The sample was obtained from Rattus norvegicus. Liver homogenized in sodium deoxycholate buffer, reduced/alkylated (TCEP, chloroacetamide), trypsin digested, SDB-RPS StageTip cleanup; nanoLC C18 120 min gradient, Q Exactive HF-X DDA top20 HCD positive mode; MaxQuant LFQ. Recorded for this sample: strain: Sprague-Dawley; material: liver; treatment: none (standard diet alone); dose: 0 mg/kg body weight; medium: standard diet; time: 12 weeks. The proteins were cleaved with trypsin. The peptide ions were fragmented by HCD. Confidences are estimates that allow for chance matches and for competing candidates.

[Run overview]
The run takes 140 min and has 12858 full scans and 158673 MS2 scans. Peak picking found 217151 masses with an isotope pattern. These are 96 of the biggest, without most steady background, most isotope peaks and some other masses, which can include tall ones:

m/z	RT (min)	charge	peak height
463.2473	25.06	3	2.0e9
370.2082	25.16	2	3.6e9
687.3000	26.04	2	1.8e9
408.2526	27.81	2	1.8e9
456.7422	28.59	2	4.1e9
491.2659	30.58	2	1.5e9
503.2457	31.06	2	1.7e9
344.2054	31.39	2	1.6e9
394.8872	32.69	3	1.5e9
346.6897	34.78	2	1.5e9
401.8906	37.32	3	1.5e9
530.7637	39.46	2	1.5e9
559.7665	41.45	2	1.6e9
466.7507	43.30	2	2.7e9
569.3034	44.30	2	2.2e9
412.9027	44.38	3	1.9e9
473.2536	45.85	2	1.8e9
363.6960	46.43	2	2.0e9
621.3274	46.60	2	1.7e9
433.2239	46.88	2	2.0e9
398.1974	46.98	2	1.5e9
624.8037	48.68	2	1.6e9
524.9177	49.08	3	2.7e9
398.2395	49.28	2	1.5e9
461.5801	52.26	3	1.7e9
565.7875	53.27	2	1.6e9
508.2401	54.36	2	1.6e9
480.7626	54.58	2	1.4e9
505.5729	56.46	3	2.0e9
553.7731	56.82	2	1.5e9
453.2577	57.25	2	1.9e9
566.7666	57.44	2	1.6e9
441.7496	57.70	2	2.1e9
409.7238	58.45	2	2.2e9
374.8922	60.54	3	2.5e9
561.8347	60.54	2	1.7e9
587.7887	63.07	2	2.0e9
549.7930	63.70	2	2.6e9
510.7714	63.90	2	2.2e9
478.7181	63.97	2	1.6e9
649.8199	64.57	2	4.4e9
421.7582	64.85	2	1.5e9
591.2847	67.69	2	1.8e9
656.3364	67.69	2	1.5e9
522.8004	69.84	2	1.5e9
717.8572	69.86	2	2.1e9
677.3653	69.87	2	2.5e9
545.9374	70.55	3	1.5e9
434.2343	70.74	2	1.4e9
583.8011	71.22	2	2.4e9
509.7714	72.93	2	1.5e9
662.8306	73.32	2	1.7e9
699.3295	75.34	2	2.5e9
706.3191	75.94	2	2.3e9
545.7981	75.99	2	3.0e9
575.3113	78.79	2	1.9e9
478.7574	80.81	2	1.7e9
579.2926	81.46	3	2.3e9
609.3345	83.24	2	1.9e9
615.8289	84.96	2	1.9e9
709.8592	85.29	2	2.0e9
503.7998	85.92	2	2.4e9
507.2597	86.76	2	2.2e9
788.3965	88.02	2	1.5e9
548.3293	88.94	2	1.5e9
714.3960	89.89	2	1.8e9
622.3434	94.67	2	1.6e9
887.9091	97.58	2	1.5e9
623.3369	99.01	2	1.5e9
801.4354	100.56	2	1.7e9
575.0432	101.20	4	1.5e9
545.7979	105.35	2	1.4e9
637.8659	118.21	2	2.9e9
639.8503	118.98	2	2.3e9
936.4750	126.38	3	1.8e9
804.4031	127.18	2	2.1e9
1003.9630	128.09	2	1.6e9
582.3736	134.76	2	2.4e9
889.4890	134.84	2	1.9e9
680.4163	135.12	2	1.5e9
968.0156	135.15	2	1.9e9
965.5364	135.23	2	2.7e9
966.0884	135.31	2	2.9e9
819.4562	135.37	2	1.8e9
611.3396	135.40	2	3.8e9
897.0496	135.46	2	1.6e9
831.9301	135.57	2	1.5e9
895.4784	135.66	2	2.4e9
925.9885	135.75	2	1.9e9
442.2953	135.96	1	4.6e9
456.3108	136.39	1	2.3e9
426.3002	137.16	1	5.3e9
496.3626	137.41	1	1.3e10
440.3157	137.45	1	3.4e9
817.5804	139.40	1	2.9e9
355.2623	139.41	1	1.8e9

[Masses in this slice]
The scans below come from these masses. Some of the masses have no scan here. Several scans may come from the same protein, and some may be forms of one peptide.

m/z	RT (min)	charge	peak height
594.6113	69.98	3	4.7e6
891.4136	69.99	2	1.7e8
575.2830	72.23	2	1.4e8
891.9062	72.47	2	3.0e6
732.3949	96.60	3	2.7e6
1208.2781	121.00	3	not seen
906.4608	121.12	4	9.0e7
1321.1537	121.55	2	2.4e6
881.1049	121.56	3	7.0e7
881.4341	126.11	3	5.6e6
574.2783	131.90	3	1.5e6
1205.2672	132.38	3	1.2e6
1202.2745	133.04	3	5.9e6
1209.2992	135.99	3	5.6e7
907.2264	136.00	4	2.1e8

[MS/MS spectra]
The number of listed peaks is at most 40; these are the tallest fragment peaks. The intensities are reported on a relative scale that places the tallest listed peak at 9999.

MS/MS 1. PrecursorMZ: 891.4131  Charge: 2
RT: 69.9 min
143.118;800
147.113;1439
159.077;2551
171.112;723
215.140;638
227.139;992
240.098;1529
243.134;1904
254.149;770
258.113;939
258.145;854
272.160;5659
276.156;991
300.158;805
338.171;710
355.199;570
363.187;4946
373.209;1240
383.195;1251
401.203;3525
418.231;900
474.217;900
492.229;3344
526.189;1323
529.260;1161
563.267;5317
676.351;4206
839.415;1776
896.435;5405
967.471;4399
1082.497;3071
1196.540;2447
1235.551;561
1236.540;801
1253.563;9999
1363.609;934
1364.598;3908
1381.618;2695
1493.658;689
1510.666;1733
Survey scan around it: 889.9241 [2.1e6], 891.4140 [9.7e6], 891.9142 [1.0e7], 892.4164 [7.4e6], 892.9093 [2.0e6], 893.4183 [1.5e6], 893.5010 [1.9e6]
Suggested sequence: TGLEQGNDAGYLAESEK (near certain)
Ions assigned: [(1253.56, "y12"), (272.16, "b3"), (896.44, "y8"), (563.27, "y5"), (363.19, "y3"), (967.47, "y9"), (676.35, "y6"), (1364.60, "y13-NH3"), (401.20, "b4"), (492.23, "y4"), (1082.50, "y10"), (1381.62, "y13"), (159.08, "b2"), (1196.54, "y11"), (243.13, "LE internal"), (839.42, "y7"), (1510.67, "y14"), (147.11, "y1"), (383.20, "b4-H2O"), (373.21, "a4"), (529.26, "b5"), (276.16, "y2"), (1363.61, "y13-H2O"), (474.22, "y4-H2O"), (258.15, "y2-H2O"), (1236.54, "y12-NH3"), (143.12, "GL-CO internal"), (254.15, "b3-H2O"), (171.11, "GL internal"), (215.14, "LE-CO internal"), (1235.55, "y12-H2O")]

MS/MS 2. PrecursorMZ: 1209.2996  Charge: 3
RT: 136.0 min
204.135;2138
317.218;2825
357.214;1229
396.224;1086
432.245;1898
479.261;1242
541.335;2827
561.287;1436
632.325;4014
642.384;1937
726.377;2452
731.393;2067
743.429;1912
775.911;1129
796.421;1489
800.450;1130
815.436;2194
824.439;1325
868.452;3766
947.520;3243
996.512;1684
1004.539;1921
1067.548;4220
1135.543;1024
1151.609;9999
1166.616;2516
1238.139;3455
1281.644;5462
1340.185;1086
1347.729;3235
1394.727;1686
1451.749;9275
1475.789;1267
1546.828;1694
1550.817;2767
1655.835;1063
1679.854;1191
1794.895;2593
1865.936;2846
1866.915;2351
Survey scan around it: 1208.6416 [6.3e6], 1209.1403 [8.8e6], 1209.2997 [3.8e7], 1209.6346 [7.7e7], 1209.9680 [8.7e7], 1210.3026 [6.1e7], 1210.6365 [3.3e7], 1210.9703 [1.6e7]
Suggested sequence: KLDALTTGFGFPVGAATLADEVGIDVAQHVAEDLGK (near certain)
Ions assigned: [(1151.61, "b11"), (1451.75, "y14"), (1281.64, "y12"), (1067.55, "y10"), (632.33, "y6"), (868.45, "y8"), (1238.14, "y25++"), (947.52, "b9"), (1347.73, "b13"), (1865.94, "y18"), (541.34, "b5"), (317.22, "y3"), (1550.82, "y15"), (1794.90, "y17"), (1166.62, "y11"), (726.38, "y14++"), (815.44, "b17-H2O++"), (204.14, "y2"), (731.39, "y7"), (642.38, "b6"), (1004.54, "b10"), (743.43, "b7"), (432.25, "y4"), (1546.83, "b16"), (1394.73, "y13"), (996.51, "y9"), (561.29, "y5"), (824.44, "b17++"), (1475.79, "b15"), (357.21, "b3"), (1679.85, "y16"), (800.45, "b8"), (775.91, "y15++"), (1340.19, "y27++"), (396.22, "PVGAA internal")]

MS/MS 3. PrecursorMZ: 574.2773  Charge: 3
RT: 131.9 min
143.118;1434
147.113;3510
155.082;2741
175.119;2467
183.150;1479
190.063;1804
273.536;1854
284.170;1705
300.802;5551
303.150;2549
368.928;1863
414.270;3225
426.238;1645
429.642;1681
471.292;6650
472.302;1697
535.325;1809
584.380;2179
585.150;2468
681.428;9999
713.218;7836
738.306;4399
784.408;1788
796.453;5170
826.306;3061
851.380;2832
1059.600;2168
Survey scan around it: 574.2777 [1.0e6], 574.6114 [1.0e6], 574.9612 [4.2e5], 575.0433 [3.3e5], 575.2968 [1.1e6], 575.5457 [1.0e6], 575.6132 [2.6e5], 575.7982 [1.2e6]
Suggested sequence: M(+15.99)GLVDQLVDPLGPGIK with an iron(III) ion in place of three protons (+52.911 Da); the site is not settled (very likely)
Ions assigned: [(681.43, "y7"), (713.22, "b6"), (471.29, "y5"), (796.45, "y8"), (147.11, "y1"), (414.27, "y4"), (826.31, "b7"), (155.08, "GP internal"), (585.15, "b5"), (584.38, "y6"), (535.33, "PLGPGI internal")]

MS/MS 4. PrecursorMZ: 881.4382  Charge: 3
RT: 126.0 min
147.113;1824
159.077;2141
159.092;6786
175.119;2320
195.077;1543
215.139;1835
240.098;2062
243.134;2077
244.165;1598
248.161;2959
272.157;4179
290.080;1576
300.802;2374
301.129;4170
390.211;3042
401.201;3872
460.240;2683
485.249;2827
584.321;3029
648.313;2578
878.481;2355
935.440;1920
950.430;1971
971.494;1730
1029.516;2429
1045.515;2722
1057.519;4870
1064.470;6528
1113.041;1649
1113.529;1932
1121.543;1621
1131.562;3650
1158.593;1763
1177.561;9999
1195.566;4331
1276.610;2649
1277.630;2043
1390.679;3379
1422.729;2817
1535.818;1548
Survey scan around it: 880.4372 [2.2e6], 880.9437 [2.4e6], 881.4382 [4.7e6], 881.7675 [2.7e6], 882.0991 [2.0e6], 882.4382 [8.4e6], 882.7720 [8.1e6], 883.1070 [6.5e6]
Against scan 1, the neutral mass is about 860.48 Da heavier. Recurring here: that scan's b2, b3, b4 and y1.
Suggested sequence: TGLEQGN(+0.98)DAGYLAESEKFGELALTK (likely) or TGLEQGNDAGYLAESEKFGELALTK via the M+1 peak (long shot)
Ions assigned (best match): [(1177.56, "y22-NH3++"), (1057.52, "y20++"), (272.16, "b3"), (401.20, "b4"), (248.16, "y2"), (1422.73, "y13"), (878.48, "y8"), (159.08, "b2"), (147.11, "y1"), (971.49, "y18++"), (1113.04, "y21-NH3++"), (1121.54, "y21++"), (244.17, "a3"), (1535.82, "y14")]

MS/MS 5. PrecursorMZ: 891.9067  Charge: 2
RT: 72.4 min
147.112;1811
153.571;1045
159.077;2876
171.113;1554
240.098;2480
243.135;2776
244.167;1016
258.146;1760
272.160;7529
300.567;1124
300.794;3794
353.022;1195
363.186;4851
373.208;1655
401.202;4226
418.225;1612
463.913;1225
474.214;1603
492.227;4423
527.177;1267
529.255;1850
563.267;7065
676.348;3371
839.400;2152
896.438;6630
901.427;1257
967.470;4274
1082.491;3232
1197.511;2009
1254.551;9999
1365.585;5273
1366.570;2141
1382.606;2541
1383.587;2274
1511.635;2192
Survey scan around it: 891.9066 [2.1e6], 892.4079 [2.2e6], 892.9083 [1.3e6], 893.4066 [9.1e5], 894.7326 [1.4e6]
Compared with scan 1, this peptide measures about 0.99 Da heavier. The peaks in common include that scan's y3, y4, y5, y6, y7, y8, y9 and y10. Moved by the same mass: scan 1's y11 to 1197.51, y12 to 1254.55, y13 to 1382.61, y14 to 1511.64.
Suggested sequence: TGLEQGN(+0.98)DAGYLAESEK (near certain)
Ions assigned: [(1254.55, "y12"), (272.16, "b3"), (563.27, "y5"), (896.44, "y8"), (1365.59, "y13-NH3"), (363.19, "y3"), (492.23, "y4"), (967.47, "y9"), (401.20, "b4"), (676.35, "y6"), (1082.49, "y10"), (159.08, "b2"), (243.14, "LE internal"), (1382.61, "y13"), (1511.64, "y14"), (839.40, "y7"), (1197.51, "y11"), (529.26, "b5"), (147.11, "y1"), (258.15, "y2-H2O"), (373.21, "a4"), (474.21, "y4-H2O"), (171.11, "GL internal"), (244.17, "a3")]

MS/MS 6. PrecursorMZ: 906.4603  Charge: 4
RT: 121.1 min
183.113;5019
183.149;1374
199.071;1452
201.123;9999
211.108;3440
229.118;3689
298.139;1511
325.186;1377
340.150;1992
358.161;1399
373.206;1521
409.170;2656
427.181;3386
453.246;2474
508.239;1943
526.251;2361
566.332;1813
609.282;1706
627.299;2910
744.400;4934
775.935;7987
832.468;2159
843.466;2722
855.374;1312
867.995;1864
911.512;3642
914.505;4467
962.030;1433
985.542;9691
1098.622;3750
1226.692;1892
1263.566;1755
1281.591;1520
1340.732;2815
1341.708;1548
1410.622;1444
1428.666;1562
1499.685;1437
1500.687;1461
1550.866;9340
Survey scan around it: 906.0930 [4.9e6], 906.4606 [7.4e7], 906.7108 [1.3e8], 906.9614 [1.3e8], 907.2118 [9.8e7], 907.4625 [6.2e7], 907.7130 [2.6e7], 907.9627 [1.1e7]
Suggested sequence: EVESVTPEHC(+57.02)IFASNTSALPINQIAAVSQRPEK (near certain)
Ions assigned: [(201.12, "a2"), (985.54, "y9"), (1550.87, "y14"), (775.94, "y14++"), (744.40, "y6"), (914.51, "y8"), (1098.62, "y10"), (229.12, "b2"), (911.51, "y17++"), (211.11, "b2-H2O"), (427.18, "b4-H2O"), (627.30, "b6-H2O"), (1340.73, "y12"), (843.47, "y7"), (453.25, "PINQ internal"), (526.25, "b5-H2O"), (832.47, "y15++"), (340.15, "b3-H2O"), (1226.69, "y11"), (868.00, "y16++"), (566.33, "PINQI internal"), (1263.57, "b11-H2O"), (373.21, "y3"), (1281.59, "b11"), (1500.69, "b13 iso1"), (1410.62, "b12-H2O"), (1499.69, "b13"), (962.03, "y18++"), (358.16, "b3"), (325.19, "PIN internal")]

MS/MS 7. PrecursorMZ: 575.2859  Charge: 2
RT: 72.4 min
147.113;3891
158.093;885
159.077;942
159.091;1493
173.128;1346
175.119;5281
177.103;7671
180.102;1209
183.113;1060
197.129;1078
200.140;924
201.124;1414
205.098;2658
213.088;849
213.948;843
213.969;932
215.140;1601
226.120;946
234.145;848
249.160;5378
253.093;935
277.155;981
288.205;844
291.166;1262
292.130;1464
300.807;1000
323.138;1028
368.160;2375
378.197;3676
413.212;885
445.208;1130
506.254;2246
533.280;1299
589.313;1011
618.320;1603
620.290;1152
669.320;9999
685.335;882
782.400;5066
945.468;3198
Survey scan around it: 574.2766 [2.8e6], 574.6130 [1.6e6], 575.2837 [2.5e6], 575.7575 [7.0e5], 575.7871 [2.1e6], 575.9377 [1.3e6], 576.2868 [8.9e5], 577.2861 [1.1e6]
Suggested sequence: GFYIYQSGSK (very likely)
Ions assigned: [(669.32, "y6"), (177.10, "a2"), (249.16, "YI-CO internal"), (782.40, "y7"), (147.11, "y1"), (378.20, "y4"), (945.47, "y8"), (205.10, "b2"), (368.16, "b3"), (506.25, "y5"), (292.13, "YQ internal"), (291.17, "y3"), (277.16, "YI internal"), (234.15, "y2")]

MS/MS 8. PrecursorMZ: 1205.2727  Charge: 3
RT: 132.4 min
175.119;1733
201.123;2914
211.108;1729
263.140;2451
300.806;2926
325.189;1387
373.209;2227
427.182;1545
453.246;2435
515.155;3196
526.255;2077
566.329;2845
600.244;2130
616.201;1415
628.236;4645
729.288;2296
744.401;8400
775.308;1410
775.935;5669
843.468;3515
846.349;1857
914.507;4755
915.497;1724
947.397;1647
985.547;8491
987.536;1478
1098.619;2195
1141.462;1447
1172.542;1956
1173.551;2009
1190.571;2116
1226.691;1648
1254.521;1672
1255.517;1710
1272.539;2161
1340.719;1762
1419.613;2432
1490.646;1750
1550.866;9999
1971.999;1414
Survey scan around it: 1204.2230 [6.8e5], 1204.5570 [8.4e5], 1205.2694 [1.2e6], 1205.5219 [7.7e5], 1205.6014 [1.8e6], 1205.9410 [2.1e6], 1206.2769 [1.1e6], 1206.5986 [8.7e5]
Suggested sequence: EVESVTPEHC(+47.98)IFASNTSALPINQIAAVSQRPEK (long shot)
Ions assigned: [(1550.87, "y14"), (985.55, "y9"), (744.40, "y6"), (775.94, "y14++"), (914.51, "y8"), (628.24, "PEHC(+47.98)I internal"), (843.47, "y7"), (515.16, "PEHC(+47.98) internal"), (201.12, "a2"), (566.33, "PINQI internal"), (453.25, "PINQ internal"), (1419.61, "b12"), (373.21, "y3"), (1098.62, "y10"), (1272.54, "b11"), (526.26, "b5-H2O"), (1340.72, "y12"), (1490.65, "b13"), (211.11, "b2-H2O"), (1255.52, "b11-H2O iso1"), (1254.52, "b11-H2O"), (1226.69, "y11"), (427.18, "b4-H2O"), (1141.46, "b10-H2O"), (775.31, "PEHC(+47.98)IF internal"), (325.19, "PIN internal")]

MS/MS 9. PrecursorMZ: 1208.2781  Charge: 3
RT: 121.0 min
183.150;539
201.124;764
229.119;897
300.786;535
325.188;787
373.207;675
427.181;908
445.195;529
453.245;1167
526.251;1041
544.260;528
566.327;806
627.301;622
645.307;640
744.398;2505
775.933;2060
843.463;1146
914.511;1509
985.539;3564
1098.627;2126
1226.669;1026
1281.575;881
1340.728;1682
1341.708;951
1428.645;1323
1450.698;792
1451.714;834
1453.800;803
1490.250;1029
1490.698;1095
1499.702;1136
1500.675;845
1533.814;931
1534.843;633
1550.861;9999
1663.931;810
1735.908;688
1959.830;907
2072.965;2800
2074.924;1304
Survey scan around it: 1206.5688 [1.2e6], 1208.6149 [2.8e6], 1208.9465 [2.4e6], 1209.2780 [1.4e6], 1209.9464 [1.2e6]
Same neutral mass as scan 6, at another charge and at about the same time. Recurring here: scan 6's y7, y8, y9, y10, y11, y12, y14 and y14++.
Suggested sequence: EVESVTPEHC(+57.02)IFASNTSALPINQIAAVSQRPEK (near certain)
Ions assigned: [(1550.86, "y14"), (985.54, "y9"), (2072.97, "b19"), (744.40, "y6"), (1098.63, "y10"), (775.93, "y14++"), (1340.73, "y12"), (914.51, "y8"), (1428.65, "b12"), (453.25, "PINQ internal"), (843.46, "y7"), (526.25, "b5-H2O"), (1226.67, "y11"), (427.18, "b4-H2O"), (229.12, "b2"), (1281.58, "b11"), (1663.93, "y15"), (566.33, "PINQI internal"), (1453.80, "y13"), (325.19, "PIN internal"), (201.12, "a2"), (373.21, "y3"), (645.31, "b6"), (627.30, "b6-H2O"), (445.20, "b4"), (544.26, "b5")]

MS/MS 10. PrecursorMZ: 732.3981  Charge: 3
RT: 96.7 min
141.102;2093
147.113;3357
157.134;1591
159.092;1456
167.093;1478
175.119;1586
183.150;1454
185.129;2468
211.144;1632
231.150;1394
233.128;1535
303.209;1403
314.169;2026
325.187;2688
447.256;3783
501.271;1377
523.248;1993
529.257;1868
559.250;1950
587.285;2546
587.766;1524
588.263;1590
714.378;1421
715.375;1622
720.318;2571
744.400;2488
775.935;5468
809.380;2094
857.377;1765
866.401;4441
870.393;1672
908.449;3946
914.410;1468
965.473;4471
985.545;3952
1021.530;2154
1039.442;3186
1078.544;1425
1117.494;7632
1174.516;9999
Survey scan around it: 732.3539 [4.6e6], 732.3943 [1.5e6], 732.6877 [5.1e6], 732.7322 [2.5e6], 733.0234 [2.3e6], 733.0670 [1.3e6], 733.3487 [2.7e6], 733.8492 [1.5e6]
Compared with scan 6, this peptide measures about 1427.64 Da lighter. Recurring here: that scan's y6, y9 and y14++.
Suggested sequence: ASNTSALPINQIAAVSQRPEK (toss-up)
Ions assigned: [(775.94, "y14++"), (985.55, "y9"), (147.11, "y1"), (744.40, "y6")]

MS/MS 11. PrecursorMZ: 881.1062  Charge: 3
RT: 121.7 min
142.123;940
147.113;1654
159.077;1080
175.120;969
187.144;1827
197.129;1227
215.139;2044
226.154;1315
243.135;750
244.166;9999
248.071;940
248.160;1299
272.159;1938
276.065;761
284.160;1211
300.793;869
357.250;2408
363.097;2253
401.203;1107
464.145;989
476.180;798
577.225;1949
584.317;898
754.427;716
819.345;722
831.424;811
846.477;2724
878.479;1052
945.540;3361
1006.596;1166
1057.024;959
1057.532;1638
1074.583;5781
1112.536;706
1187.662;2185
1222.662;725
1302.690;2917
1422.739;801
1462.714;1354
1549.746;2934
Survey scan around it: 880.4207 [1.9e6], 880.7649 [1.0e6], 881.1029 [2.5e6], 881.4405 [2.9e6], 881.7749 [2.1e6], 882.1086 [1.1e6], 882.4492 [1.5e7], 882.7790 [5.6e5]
Against scan 1, this peptide measures about 859.49 Da heavier. The peaks in common include that scan's b2, b3, b4 and y1. Moved by the same mass: that scan's y3 to 1222.66 (y11 here), y5 to 1422.74 (y13 here).
Suggested sequence: TGLEQGNDAGYLAESEKFGELALTK (very likely)
Ions assigned: [(244.17, "a3"), (272.16, "b3"), (147.11, "y1"), (1057.53, "y20++ iso1"), (248.16, "y2"), (1006.60, "y9"), (401.20, "b4"), (159.08, "b2"), (1057.02, "y20++"), (1422.74, "y13"), (1222.66, "y11"), (1112.54, "y21-NH3++")]

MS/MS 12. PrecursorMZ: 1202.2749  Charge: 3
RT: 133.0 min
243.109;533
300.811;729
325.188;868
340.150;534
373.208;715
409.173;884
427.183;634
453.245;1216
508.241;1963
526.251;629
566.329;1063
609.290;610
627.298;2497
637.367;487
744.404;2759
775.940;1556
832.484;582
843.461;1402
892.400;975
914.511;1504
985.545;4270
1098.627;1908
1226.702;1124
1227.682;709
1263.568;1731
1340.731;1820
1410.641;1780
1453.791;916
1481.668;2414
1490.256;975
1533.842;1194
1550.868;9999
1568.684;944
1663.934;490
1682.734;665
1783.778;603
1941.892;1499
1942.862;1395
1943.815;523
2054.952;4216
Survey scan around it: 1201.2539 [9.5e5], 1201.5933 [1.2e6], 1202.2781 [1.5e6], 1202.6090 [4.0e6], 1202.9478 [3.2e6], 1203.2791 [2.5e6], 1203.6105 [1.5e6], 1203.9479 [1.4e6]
Compared with scan 6, this peptide measures about 18.01 Da lighter. The peaks in common include scan 6's y8, y9, y10, y11, y12, y14, y14++ and y15++. Shifted by that mass: that scan's b3 to 340.15, b11 to 1263.57, b13 to 1481.67.
Suggested sequence: (-18.01)-EVESVTPEHC(+57.02)IFASNTSALPINQIAAVSQRPEK (likely)
Ions assigned: [(1550.87, "y14"), (985.55, "y9"), (2054.95, "b19"), (744.40, "y6"), (627.30, "b6"), (1481.67, "b13"), (508.24, "b5-H2O"), (1098.63, "y10"), (1340.73, "y12"), (1410.64, "b12"), (1263.57, "b11"), (775.94, "y14++"), (914.51, "y8"), (1941.89, "b18"), (843.46, "y7"), (453.25, "PINQ internal"), (1533.84, "y14-NH3"), (1226.70, "y11"), (566.33, "PINQI internal"), (892.40, "b16++"), (1568.68, "b14"), (1453.79, "y13"), (409.17, "b4-H2O"), (325.19, "PIN internal"), (373.21, "y3"), (1682.73, "b15"), (427.18, "b4"), (526.25, "b5"), (609.29, "b6-H2O"), (1783.78, "b16"), (832.48, "y15++"), (340.15, "b3"), (243.11, "NQ internal"), (1663.93, "y15"), (637.37, "PINQIA internal")]

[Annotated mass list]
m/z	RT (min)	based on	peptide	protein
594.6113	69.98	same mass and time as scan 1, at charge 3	TGLEQGNDAGYLAESEK	Hadha
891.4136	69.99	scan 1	TGLEQGNDAGYLAESEK	Hadha
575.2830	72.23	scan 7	GFYIYQSGSK	Hadha
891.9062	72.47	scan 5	TGLEQGN(+0.98)DAGYLAESEK	Hadha
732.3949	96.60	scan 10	ASNTSALPINQIAAVSQRPEK (uncertain)	Hadha, if the peptide is right
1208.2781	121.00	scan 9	EVESVTPEHC(+57.02)IFASNTSALPINQIAAVSQRPEK	Hadha
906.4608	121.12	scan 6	EVESVTPEHC(+57.02)IFASNTSALPINQIAAVSQRPEK	Hadha
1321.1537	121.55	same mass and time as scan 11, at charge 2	TGLEQGNDAGYLAESEKFGELALTK	Hadha
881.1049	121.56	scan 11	TGLEQGNDAGYLAESEKFGELALTK	Hadha
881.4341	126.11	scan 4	TGLEQGN(+0.98)DAGYLAESEKFGELALTK (uncertain)	Hadha
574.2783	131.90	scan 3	M(+15.99)GLVDQLVDPLGPGIK + an iron(III) ion in place of three protons (+52.911 Da) (site open)	Hadha
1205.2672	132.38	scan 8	EVESVTPEHC(+47.98)IFASNTSALPINQIAAVSQRPEK (only a guess)	Hadha, if the peptide is right
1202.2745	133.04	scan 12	(-18.01)-EVESVTPEHC(+57.02)IFASNTSALPINQIAAVSQRPEK (uncertain)	Hadha, if the peptide is right
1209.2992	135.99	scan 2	KLDALTTGFGFPVGAATLADEVGIDVAQHVAEDLGK	Hadha
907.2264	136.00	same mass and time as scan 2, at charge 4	KLDALTTGFGFPVGAATLADEVGIDVAQHVAEDLGK	Hadha

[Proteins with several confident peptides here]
- Scans 1, 2, 3, 4, 5, 6, 7, 9 and 11: 6 peptides of Trifunctional enzyme subunit alpha, mitochondrial (Hadha, Q64428). These scans cover residues 215-230, 310-334, 461-493, 570-605 and 635-644 of its 763 residues. Scans 8, 10 and 12 may belong here too.